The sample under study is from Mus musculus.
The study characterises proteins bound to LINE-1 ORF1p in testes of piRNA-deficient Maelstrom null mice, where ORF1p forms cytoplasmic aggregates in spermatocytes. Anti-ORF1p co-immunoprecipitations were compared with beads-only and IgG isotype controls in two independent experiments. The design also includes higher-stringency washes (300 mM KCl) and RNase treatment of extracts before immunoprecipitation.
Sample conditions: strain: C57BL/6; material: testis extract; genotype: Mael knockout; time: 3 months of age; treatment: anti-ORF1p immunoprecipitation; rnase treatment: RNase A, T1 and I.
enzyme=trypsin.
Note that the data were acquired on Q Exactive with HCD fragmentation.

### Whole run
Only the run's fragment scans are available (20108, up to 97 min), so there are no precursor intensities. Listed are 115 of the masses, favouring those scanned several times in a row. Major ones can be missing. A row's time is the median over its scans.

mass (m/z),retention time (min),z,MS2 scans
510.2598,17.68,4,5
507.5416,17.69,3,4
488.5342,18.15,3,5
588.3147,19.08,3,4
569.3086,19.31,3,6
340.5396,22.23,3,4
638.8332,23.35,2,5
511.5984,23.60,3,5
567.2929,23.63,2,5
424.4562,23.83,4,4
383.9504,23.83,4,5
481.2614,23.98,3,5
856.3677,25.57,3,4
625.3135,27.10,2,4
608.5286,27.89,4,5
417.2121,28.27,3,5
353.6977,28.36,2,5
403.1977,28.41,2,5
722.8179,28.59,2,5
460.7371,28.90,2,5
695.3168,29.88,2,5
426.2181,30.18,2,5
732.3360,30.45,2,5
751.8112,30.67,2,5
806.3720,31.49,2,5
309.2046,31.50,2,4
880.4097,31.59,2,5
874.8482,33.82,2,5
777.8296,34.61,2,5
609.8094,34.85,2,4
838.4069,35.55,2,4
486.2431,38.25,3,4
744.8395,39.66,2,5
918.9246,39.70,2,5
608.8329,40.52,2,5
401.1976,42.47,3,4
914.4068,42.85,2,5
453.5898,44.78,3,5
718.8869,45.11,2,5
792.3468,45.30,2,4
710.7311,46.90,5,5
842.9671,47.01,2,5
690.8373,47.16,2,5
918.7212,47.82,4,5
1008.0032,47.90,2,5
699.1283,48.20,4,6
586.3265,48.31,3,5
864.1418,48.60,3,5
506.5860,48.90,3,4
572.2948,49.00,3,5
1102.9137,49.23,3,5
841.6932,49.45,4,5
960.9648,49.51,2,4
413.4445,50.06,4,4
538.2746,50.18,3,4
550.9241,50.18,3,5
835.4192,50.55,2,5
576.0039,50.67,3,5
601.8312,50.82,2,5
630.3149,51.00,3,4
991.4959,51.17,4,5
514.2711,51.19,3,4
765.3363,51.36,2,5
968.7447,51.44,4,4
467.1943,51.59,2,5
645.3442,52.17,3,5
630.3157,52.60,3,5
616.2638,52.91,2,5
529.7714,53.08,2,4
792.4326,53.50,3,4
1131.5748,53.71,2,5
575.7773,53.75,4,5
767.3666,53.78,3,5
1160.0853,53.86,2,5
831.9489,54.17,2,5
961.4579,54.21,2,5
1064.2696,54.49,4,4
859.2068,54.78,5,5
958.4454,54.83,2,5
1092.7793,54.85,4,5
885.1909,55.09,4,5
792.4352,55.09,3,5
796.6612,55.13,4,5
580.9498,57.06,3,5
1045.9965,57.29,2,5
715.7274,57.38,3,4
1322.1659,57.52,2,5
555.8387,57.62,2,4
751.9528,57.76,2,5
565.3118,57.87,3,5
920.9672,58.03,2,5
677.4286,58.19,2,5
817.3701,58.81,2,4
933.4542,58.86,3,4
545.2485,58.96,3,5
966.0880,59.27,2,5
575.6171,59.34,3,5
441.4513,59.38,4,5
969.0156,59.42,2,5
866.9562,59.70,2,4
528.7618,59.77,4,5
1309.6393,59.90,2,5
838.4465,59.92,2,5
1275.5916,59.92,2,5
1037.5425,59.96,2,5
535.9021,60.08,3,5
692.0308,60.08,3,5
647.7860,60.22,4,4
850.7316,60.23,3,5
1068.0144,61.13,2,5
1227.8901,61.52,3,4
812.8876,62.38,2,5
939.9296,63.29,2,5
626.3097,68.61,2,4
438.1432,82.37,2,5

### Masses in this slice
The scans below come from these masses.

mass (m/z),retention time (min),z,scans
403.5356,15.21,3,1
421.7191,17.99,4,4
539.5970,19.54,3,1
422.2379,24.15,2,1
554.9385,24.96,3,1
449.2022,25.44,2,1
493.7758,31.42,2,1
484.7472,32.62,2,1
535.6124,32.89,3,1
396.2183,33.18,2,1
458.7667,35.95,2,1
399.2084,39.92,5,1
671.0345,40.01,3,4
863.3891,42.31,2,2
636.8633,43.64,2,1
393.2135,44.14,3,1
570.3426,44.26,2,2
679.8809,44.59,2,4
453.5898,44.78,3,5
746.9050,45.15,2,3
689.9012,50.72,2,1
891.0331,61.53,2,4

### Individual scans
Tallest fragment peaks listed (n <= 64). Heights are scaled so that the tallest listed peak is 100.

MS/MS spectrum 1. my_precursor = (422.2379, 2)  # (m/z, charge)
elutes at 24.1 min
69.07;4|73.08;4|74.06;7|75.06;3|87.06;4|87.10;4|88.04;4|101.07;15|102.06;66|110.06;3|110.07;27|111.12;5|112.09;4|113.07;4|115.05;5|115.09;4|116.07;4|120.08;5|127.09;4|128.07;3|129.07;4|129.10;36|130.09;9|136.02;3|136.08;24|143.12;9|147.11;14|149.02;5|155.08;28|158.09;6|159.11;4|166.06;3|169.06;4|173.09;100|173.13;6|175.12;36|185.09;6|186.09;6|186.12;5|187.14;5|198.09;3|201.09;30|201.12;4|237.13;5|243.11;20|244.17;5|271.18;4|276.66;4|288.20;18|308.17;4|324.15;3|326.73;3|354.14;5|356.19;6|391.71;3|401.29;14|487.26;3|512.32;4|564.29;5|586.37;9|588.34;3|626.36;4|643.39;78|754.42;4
Explained peaks: y1 = 175.12, y2 = 288.20, y3 = 401.29, y5 = 586.37, y6 = 643.39, b2 = 201.09, y1-NH3 = 158.09, y2-NH3 = 271.18, y4-NH3 = 512.32, y6-NH3 = 626.36, y7-H2O = 754.42, a2 = 173.09, internal-GG-CO = 87.06, internal-GG = 115.05, internal-GQ = 186.09, internal-GGQ = 243.11, internal-GGQI = 356.19, imm Q = 101.07, imm E = 102.06, imm R-NH3 = 112.09
First choice: AEGGQILR
Assignment confidence: almost certain, 99%

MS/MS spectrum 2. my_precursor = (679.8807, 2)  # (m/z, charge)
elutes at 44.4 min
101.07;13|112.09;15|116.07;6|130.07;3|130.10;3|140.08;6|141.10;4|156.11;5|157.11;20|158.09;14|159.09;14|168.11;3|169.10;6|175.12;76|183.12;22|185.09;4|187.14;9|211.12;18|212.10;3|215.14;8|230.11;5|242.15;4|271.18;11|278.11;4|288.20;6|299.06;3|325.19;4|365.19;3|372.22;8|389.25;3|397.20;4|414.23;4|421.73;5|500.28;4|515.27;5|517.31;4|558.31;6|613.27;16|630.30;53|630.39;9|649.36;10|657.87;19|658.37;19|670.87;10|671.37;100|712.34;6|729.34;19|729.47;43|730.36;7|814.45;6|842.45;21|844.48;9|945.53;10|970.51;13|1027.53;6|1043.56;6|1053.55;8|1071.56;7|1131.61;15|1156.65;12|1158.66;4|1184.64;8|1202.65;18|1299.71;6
Explained peaks: y1 = 175.12, y2 = 288.20, y3 = 389.25, y4 = 517.31, y5 = 630.39, y6 = 729.47, y7 = 844.48, y8 = 945.53, y9 = 1131.61, y10 = 1202.65, b3 = 414.23, b4 = 515.27, b5 = 630.30, b6^2 = 365.19, b7 = 842.45, b7^2 = 421.73, b8 = 970.51, b9 = 1071.56, b10 = 1184.64, y1-H2O = 157.11, y1-NH3 = 158.09, y2-NH3 = 271.18, y3-NH3 = 372.22, y4-NH3 = 500.28, b2-NH3 = 211.12, b3-NH3 = 397.20, b5-NH3 = 613.27, b6-NH3 = 712.34, b9-H2O = 1053.55, a7 = 814.45, a9 = 1043.56, a10 = 1156.65, parent-H2O^2 = 670.87, parent-NH3^2 = 671.37, internal-TL-CO = 187.14, internal-QT-H2O = 212.10, internal-TL = 215.14, internal-QT = 230.11, internal-IQ = 242.15, imm Q = 101.07, imm R-NH3 = 112.09, imm W = 159.09
First choice: RAWTDVIQTLR
Assignment confidence: almost certain, 99%

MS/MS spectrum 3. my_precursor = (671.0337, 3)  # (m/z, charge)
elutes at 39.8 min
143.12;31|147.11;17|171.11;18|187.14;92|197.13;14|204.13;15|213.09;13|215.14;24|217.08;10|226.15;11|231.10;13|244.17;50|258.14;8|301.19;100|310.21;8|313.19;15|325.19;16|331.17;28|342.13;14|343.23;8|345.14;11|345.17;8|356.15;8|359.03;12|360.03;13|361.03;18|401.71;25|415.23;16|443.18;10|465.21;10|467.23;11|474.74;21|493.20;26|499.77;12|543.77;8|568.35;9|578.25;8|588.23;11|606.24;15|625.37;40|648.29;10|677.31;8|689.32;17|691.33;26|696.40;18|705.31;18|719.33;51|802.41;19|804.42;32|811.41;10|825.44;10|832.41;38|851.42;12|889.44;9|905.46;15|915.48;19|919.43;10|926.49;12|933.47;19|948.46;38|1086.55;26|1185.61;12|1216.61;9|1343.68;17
Explained peaks: no ion series assigned
First choice: no peptide assigned

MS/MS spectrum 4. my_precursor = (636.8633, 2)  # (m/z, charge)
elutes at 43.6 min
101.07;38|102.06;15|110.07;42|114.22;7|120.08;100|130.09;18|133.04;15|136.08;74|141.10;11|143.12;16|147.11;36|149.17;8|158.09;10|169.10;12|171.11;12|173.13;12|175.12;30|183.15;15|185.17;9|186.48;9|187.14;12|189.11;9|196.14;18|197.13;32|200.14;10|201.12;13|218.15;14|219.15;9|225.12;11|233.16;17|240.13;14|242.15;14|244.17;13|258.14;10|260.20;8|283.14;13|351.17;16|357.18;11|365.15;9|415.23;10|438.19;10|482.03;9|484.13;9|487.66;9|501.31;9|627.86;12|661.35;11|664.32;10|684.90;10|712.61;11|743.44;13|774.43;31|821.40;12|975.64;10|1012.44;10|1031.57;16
Explained peaks: y1 = 147.11, y2 = 218.15, y6 = 661.35, y7 = 774.43, y10 = 1031.57, b2 = 242.15, y1-NH3 = 130.09, y2-H2O = 200.14, y2-NH3 = 201.12, b2-NH3 = 225.12, a1 = 101.07, parent-H2O^2 = 627.86, internal-LGS-H2O = 240.13, internal-LGS = 258.14, internal-LQD = 357.18
First choice: QLGSILQDSLAK
Assignment confidence: more likely than not, 75%
Alternative assignments: anything else - less likely, 25%

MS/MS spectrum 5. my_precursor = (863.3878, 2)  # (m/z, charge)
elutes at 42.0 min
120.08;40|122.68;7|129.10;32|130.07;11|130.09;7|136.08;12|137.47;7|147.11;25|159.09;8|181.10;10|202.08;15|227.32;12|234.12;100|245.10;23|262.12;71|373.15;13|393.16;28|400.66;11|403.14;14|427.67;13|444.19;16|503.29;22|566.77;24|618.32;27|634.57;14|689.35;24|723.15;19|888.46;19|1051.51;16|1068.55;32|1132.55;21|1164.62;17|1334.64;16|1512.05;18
Explained peaks: y1 = 147.11, y4 = 503.29, y5 = 618.32, y6 = 689.35, y8 = 888.46, y10 = 1132.55, y10^2 = 566.77, b2 = 262.12, b3 = 393.16, y1-H2O = 129.10, y1-NH3 = 130.09, y10-CH4SO = 1068.55, b2-NH3 = 245.10, a2 = 234.12, internal-NS = 202.08, internal-PM[+15.9949]AQ = 444.19, imm F = 120.08, imm W = 159.09
First choice: NFMNSPM[+15.9949]AQADWVAK
Assignment confidence: almost certain, 99%

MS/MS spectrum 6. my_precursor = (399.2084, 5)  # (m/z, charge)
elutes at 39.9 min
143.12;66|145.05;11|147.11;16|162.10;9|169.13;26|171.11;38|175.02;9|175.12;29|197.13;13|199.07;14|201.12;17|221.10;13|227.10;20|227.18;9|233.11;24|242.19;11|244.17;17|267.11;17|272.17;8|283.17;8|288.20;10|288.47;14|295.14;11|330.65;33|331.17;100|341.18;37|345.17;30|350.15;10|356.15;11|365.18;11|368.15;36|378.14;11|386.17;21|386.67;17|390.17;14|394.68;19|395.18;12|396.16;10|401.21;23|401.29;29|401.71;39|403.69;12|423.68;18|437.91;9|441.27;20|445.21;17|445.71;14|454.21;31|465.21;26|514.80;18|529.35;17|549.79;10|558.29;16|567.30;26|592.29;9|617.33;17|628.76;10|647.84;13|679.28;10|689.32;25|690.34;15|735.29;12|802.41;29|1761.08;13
Explained peaks: y1 = 147.11, y2 = 244.17, y7^2 = 403.69, y8^2 = 454.21, y10^2 = 567.30, b2 = 171.11, y3-NH3 = 341.18, y7-H2O^2 = 394.68, y7-NH3^2 = 395.18, y8-H2O^2 = 445.21, y8-NH3^2 = 445.71, y10-H2O^2 = 558.29, a2 = 143.12, internal-PEE = 356.15, internal-PEEHPV = 689.32
First choice: VAPEEHPVLLTEAPLNPK with a calcium ion in place of two protons (+37.947 Da); the site is not settled
Assignment confidence: about even, 40%
Alternative assignments: anything else - about even, 60%

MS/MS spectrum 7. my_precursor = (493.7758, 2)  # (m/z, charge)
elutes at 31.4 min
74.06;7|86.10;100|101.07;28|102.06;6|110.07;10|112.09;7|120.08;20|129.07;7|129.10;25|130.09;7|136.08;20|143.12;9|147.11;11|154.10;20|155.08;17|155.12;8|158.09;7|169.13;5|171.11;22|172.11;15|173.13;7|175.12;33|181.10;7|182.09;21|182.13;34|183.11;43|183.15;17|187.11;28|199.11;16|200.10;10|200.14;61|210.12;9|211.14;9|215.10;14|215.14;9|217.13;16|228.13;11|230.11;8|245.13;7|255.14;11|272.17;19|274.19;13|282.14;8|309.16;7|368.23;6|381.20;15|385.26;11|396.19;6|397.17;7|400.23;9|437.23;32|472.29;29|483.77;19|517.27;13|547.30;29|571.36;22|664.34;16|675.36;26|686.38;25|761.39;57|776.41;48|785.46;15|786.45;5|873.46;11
Explained peaks: y1 = 175.12, y2 = 272.17, y3 = 400.23, y4 = 547.30, y5 = 675.36, y6 = 776.41, y7 = 873.46, y7^2 = 437.23, b2 = 211.14, y1-NH3 = 158.09, y2-NH3 = 255.14, a2 = 183.15, imm T = 74.06, imm L/I = 86.10, imm Q = 101.07, imm R-NH3 = 112.09, imm F = 120.08
First choice: LPTQFQPR
Assignment confidence: almost certain, 99%

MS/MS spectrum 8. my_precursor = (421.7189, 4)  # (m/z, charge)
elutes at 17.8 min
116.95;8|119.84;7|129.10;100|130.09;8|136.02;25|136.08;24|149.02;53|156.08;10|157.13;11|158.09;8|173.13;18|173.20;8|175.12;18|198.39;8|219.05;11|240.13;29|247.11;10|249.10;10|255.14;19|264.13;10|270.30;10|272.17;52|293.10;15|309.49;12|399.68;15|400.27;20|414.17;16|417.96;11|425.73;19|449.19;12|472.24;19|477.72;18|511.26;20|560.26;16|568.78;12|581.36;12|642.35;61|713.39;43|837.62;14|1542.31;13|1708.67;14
Explained peaks: y1 = 175.12, y2 = 272.17, y5 = 642.35, y6 = 713.39, y7^2 = 425.73, y9^2 = 511.26, y10^2 = 568.78, y1-NH3 = 158.09, y2-NH3 = 255.14, y10-NH3^2 = 560.26, b2-NH3 = 240.13, b8-NH3^2 = 477.72, imm Y = 136.08
First choice: KQYKDGNHALEQPR
Assignment confidence: almost certain, 99%

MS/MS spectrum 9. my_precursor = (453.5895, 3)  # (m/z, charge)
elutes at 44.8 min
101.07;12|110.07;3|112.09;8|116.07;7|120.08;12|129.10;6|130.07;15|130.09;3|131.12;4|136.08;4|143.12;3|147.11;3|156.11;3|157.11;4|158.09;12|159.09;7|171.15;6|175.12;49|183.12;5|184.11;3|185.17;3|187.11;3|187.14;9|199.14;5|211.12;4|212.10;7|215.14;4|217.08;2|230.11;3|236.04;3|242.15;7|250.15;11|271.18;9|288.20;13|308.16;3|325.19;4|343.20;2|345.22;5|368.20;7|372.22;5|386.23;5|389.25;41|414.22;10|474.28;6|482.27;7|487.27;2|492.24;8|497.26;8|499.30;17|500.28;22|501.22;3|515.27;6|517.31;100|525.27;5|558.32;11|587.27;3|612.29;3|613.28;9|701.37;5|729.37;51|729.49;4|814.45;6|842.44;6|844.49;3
The same neutral mass as scan 2, at another charge and at about the same time. Recurring here: scan 2's b3, b4, b7, y1, y2, y3, y4 and y7.
Explained peaks: y1 = 175.12, y2 = 288.20, y3 = 389.25, y4 = 517.31, y7 = 844.49, b3 = 414.22, b4 = 515.27, b6 = 729.37, b7 = 842.44, y1-H2O = 157.11, y1-NH3 = 158.09, y2-NH3 = 271.18, y3-NH3 = 372.22, y4-H2O = 499.30, y4-NH3 = 500.28, y4-H2O^2 = 250.15, b2-NH3 = 211.12, b4-H2O = 497.26, b5-H2O = 612.29, b5-NH3 = 613.28, a3 = 386.23, a4 = 487.27, a6 = 701.37, internal-TL-CO = 187.14, internal-QT-H2O = 212.10, internal-TL = 215.14, internal-TD = 217.08, internal-QT = 230.11, internal-IQ = 242.15, internal-IQT-H2O = 325.19, internal-IQT = 343.20, imm Q = 101.07, imm R-NH3 = 112.09, imm W = 159.09
First choice: RAWTDVIQTLR
Assignment confidence: almost certain, 99%

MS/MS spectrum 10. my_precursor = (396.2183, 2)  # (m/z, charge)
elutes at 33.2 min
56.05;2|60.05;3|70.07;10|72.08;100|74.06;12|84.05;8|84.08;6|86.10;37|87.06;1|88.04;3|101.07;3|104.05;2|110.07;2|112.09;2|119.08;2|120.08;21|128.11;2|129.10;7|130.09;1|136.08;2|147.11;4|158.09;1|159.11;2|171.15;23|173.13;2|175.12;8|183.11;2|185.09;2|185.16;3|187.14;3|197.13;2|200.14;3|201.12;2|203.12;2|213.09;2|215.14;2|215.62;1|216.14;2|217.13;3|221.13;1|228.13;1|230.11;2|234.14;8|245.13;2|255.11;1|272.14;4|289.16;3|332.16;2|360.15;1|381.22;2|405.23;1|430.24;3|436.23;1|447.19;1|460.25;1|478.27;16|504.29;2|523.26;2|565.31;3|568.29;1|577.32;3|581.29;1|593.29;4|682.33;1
Explained peaks: y1 = 147.11, y2 = 234.14, y3 = 381.22, y4 = 478.27, y5 = 593.29, y1-H2O = 129.10, y1-NH3 = 130.09, y2-H2O = 216.14, y4-H2O = 460.25, a2 = 171.15, internal-DP-CO = 185.09, internal-DP = 213.09, internal-PF-CO = 217.13, internal-PF = 245.13, internal-PFS = 332.16, internal-DPF = 360.15, internal-DPFS = 447.19, imm S = 60.05, imm P = 70.07, imm V = 72.08, imm K-NH3 = 84.08, imm D = 88.04, imm F = 120.08
First choice: VVDPFSK
Assignment confidence: highly likely, 85%
Alternative assignments: anything else - less likely, 15%

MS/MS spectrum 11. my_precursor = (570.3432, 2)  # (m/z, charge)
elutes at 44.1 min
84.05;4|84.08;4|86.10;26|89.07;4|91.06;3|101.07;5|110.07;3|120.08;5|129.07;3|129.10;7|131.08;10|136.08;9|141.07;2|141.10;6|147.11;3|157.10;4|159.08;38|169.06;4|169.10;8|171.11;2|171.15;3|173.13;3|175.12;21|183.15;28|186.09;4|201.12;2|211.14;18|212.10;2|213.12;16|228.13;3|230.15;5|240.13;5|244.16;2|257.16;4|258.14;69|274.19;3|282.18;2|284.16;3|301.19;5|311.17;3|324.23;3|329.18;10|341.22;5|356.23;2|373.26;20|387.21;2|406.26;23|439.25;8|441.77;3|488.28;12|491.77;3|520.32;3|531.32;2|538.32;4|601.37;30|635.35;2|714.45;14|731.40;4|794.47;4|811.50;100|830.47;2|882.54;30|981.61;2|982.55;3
Explained peaks: y1 = 175.12, y2 = 274.19, y3 = 373.26, y4 = 488.28, y5 = 601.37, y5^2 = 301.19, y6 = 714.45, y7 = 811.50, y7^2 = 406.26, y8 = 882.54, y8^2 = 441.77, y9 = 981.61, b2 = 159.08, b3 = 258.14, b4 = 329.18, y2-NH3 = 257.16, y3-NH3 = 356.23, y7-NH3 = 794.47, b2-H2O = 141.07, b3-H2O = 240.13, b4-H2O = 311.17, a2 = 131.08, a3 = 230.15, internal-GV-CO = 129.10, internal-AP-CO = 141.10, internal-GV = 157.10, internal-AP = 169.10, internal-VA = 171.11, internal-PI-CO = 183.15, internal-PI = 211.14, internal-GVA = 228.13, internal-API = 282.18, internal-PII = 324.23, internal-PIID = 439.25, internal-PIIDV = 538.32, imm L/I = 86.10
First choice: TGVAPIIDVVR
Assignment confidence: almost certain, 99%

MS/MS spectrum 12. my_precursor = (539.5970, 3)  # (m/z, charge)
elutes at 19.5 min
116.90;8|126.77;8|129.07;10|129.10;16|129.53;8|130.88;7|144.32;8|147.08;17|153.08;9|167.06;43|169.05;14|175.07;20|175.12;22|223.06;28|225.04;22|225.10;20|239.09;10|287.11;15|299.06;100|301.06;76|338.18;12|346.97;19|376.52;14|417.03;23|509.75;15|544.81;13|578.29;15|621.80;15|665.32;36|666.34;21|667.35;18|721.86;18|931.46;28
Explained peaks: y1 = 175.12, y2 = 338.18, y7 = 931.46, y8^2 = 509.75, y9^2 = 578.29, y10^2 = 621.80, y11^2 = 665.32, y12^2 = 721.86, b2 = 175.07, a2 = 147.08
First choice: SSLSSHSHQSQIYR
Assignment confidence: almost certain, 99%

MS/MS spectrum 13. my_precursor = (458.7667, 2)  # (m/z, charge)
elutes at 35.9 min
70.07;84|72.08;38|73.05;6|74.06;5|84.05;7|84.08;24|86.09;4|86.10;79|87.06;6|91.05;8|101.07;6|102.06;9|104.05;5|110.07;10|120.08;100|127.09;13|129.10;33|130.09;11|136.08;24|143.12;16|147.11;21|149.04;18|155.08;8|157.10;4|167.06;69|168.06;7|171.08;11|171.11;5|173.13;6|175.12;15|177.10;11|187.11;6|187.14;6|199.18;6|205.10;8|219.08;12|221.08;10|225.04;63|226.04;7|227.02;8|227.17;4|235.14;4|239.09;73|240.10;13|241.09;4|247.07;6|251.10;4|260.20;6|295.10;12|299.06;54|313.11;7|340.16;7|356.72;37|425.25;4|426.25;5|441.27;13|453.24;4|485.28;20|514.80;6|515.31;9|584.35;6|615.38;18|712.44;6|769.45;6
Explained peaks: y1 = 147.11, y2 = 260.20, y6 = 615.38, y7 = 712.44, y7^2 = 356.72, y8 = 769.45, b2 = 205.10, y1-H2O = 129.10, y1-NH3 = 130.09, a2 = 177.10, internal-PGGQ = 340.16, internal-PGGQL = 453.24, imm P = 70.07, imm Q-NH3 = 84.05, imm K-NH3 = 84.08, imm L/I = 86.10, imm Q = 101.07, imm F = 120.08
First choice: FGPGGQLLK
Assignment confidence: more likely than not, 75%
Alternative assignments: anything else - less likely, 25%

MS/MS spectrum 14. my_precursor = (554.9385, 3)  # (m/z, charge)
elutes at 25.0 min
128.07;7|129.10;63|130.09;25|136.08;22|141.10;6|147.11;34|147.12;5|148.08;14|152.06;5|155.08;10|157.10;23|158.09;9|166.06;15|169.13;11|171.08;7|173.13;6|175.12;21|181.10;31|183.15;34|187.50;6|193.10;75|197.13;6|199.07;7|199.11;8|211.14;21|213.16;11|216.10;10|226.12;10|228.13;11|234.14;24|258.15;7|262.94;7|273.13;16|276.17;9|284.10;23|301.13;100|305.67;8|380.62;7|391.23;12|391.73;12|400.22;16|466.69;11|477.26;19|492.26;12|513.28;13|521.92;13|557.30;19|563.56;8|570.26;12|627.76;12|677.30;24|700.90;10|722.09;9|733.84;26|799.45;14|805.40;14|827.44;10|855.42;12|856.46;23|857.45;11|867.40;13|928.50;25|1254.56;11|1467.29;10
Explained peaks: y1 = 147.11, y2 = 234.14, y6 = 677.30, y7 = 805.40, y10^2 = 570.26, y11^2 = 627.76, y13^2 = 733.84, b2 = 197.13, y1-H2O = 129.10, y1-NH3 = 130.09, y5-NH3^2 = 273.13, a2 = 169.13
First choice: VPLVDSSC[+57.0215]KDQAESK
Assignment confidence: almost certain, 99%

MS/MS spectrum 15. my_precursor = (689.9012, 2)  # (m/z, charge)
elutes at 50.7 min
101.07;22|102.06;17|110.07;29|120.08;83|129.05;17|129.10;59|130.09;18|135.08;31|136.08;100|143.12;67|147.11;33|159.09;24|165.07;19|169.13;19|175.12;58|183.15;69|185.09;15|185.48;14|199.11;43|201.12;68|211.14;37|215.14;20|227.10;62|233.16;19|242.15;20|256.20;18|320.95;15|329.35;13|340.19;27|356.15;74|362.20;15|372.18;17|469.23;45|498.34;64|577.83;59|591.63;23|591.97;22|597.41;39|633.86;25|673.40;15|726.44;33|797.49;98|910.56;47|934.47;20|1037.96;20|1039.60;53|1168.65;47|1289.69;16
Explained peaks: y1 = 175.12, y4 = 498.34, y5 = 597.41, y6 = 726.44, y7 = 797.49, y8 = 910.56, y9 = 1039.60, y10 = 1168.65, b2 = 211.14, b3 = 340.19, b4 = 469.23, a2 = 183.15, internal-PEE = 356.15, internal-EEL = 372.18, imm E = 102.06
First choice: LPEELAEVPLIR
Assignment confidence: almost certain, 99%

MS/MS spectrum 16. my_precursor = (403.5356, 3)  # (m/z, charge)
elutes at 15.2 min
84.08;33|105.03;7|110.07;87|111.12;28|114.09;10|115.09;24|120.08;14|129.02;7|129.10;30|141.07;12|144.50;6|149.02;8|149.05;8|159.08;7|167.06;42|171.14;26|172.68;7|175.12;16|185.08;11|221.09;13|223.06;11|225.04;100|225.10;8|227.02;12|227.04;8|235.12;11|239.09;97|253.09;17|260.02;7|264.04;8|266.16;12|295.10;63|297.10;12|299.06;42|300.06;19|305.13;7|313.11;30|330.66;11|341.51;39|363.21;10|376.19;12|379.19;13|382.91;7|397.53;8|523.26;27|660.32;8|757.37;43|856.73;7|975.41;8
Explained peaks: y1 = 175.12, y3 = 376.19, y4 = 523.26, y5 = 660.32, y5^2 = 330.66, y6 = 757.37, y6^2 = 379.19, y8^3 = 341.51, a2 = 159.08, parent-H2O^3 = 397.53, internal-HKP = 363.21, imm K-NH3 = 84.08, imm H = 110.07, imm F = 120.08
First choice: ADHKPHFNSR
Assignment confidence: almost certain, 99%

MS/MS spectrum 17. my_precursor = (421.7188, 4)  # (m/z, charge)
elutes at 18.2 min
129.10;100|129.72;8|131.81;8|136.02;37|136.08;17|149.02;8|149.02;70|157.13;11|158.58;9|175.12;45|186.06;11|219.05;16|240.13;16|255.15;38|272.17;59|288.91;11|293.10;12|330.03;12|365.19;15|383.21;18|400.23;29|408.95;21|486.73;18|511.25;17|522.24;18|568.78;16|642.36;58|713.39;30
Same precursor as scan 8 and at about the same time. The peaks in common include scan 8's y1, y2, y5, y6, y9^2 and y10^2.
Explained peaks: y1 = 175.12, y2 = 272.17, y3 = 400.23, y5 = 642.36, y6 = 713.39, y9^2 = 511.25, y10^2 = 568.78, y2-NH3 = 255.15, y3-NH3 = 383.21, b2-NH3 = 240.13, imm Y = 136.08
First choice: KQYKDGNHALEQPR
Assignment confidence: almost certain, 99%

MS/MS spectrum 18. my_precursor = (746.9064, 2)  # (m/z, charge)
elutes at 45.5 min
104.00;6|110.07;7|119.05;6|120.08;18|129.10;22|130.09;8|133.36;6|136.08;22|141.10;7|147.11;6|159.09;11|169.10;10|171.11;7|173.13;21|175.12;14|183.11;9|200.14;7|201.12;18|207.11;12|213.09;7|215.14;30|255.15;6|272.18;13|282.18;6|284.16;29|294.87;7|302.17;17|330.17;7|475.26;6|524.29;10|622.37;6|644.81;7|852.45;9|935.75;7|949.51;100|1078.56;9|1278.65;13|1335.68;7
Explained peaks: y1 = 175.12, y4 = 524.29, y8 = 852.45, y9 = 949.51, y9^2 = 475.26, y10 = 1078.56, y12 = 1278.65, b2 = 215.14, b3 = 302.17, b3-H2O = 284.16, internal-LS-CO = 173.13, internal-LS-H2O = 183.11, internal-LS = 201.12, internal-SLE = 330.17, imm Y = 136.08
First choice: TLSLEPGASLYVSR
Assignment confidence: almost certain, 99%

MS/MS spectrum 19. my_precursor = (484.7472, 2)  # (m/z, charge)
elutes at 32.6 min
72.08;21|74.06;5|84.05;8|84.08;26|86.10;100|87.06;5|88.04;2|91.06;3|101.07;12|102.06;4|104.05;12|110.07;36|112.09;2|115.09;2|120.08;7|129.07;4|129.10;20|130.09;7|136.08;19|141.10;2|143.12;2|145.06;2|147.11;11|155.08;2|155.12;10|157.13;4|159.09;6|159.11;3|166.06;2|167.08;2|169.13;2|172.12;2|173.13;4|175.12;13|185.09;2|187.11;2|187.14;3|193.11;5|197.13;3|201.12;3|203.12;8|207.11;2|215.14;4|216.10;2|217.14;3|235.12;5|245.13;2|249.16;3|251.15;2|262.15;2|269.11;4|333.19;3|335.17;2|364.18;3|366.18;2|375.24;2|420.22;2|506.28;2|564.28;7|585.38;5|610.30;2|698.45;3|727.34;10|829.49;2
Explained peaks: y1 = 147.11, y2 = 333.19, y3 = 420.22, y5 = 564.28, y6 = 727.34, y6^2 = 364.18, b2 = 129.07, y1-H2O = 129.10, y1-NH3 = 130.09, y4-H2O^2 = 245.13, a2 = 101.07, internal-GS = 145.06, imm K-NH3 = 84.08, imm L/I = 86.10, imm Y = 136.08, imm W = 159.09
First choice: GAIYGSSWK
Assignment confidence: almost certain, 99%

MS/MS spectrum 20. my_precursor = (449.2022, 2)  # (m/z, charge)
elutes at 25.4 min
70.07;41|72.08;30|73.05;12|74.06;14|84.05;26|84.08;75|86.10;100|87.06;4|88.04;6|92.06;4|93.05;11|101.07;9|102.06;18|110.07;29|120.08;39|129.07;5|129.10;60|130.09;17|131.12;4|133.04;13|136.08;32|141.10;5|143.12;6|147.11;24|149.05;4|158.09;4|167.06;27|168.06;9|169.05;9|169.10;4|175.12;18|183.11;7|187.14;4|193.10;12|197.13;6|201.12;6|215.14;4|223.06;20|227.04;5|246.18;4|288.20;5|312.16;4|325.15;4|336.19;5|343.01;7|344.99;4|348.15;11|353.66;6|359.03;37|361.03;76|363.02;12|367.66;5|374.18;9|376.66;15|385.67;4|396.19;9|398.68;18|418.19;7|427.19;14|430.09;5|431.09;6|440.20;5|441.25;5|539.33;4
Explained peaks: no ion series assigned
First choice: no confident match

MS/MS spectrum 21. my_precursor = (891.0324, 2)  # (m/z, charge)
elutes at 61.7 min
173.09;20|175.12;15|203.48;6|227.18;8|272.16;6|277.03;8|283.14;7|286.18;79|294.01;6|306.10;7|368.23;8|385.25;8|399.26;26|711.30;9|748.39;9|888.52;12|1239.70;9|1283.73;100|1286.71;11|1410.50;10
Explained peaks: y1 = 175.12, y8 = 888.52, y12 = 1283.73, b2 = 173.09, b3 = 286.18, b4 = 399.26, internal-LL = 227.18, internal-ATV = 272.16, internal-PNA = 283.14, internal-IATV = 385.25
First choice: TALLVPNALIIATVTDR
Assignment confidence: highly likely, 90%

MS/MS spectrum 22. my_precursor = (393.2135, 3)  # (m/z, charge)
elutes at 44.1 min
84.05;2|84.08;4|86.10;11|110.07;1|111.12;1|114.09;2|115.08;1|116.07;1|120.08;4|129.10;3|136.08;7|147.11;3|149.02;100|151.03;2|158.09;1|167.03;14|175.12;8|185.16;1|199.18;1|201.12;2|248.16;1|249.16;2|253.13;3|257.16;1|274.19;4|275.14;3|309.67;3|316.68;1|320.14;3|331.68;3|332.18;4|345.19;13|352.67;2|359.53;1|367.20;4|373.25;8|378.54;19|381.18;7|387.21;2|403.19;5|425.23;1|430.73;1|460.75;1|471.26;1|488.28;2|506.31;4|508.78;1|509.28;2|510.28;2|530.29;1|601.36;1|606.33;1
Explained peaks: no ion series assigned
First choice: no confident match

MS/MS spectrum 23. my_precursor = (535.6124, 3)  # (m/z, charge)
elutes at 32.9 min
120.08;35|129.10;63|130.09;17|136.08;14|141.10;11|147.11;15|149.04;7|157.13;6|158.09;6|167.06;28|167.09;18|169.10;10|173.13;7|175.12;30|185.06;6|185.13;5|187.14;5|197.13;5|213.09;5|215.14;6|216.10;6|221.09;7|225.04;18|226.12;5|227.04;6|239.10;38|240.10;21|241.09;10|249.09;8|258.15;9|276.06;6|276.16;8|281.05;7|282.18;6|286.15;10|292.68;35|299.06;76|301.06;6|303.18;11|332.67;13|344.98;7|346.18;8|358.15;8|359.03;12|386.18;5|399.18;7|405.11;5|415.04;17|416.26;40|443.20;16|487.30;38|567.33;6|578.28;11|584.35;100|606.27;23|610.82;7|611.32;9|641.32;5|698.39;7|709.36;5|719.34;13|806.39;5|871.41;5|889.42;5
Explained peaks: y1 = 175.12, y2 = 303.18, y3 = 416.26, y4 = 487.30, y5 = 584.35, y5^2 = 292.68, y6 = 698.39, b3 = 443.20, b4 = 606.27, b5 = 719.34, b6 = 806.39, y1-NH3 = 158.09, y2-NH3 = 286.15, y5-NH3 = 567.33, b7-H2O = 889.42, a4 = 578.28, internal-PA-CO = 141.10, internal-AL-CO = 157.13, internal-PA = 169.10, internal-AL = 185.13, internal-TN = 216.10, internal-PAL = 282.18, imm F = 120.08, imm Y = 136.08
First choice: [+57.0215]-FTHYLSTNPALQR
Assignment confidence: less likely, 35%
Alternative assignments: FTH[+57.0215]YLSTNPALQR - less likely, 35%; anything else - less likely, 30%
The fragments leave the site open.

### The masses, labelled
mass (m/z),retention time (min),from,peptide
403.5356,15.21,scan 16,ADHKPHFNSR
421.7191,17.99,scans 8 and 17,KQYKDGNHALEQPR
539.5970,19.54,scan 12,SSLSSHSHQSQIYR
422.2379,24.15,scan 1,AEGGQILR
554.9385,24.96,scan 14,VPLVDSSC[+57.0215]KDQAESK
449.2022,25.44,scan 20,unknown
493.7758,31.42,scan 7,LPTQFQPR
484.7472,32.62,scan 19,GAIYGSSWK
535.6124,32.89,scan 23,[+57.0215]-FTHYLSTNPALQR (only a guess)
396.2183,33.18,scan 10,VVDPFSK
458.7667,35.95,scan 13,FGPGGQLLK (uncertain)
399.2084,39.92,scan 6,VAPEEHPVLLTEAPLNPK + a calcium ion in place of two protons (+37.947 Da) (site open) (only a guess)
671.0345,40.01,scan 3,unknown
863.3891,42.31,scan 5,NFMNSPM[+15.9949]AQADWVAK
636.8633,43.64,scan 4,QLGSILQDSLAK (uncertain)
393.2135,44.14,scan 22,unknown
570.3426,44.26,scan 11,TGVAPIIDVVR
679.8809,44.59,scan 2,RAWTDVIQTLR
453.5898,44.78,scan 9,RAWTDVIQTLR
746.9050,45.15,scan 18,TLSLEPGASLYVSR
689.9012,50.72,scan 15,LPEELAEVPLIR
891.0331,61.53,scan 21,TALLVPNALIIATVTDR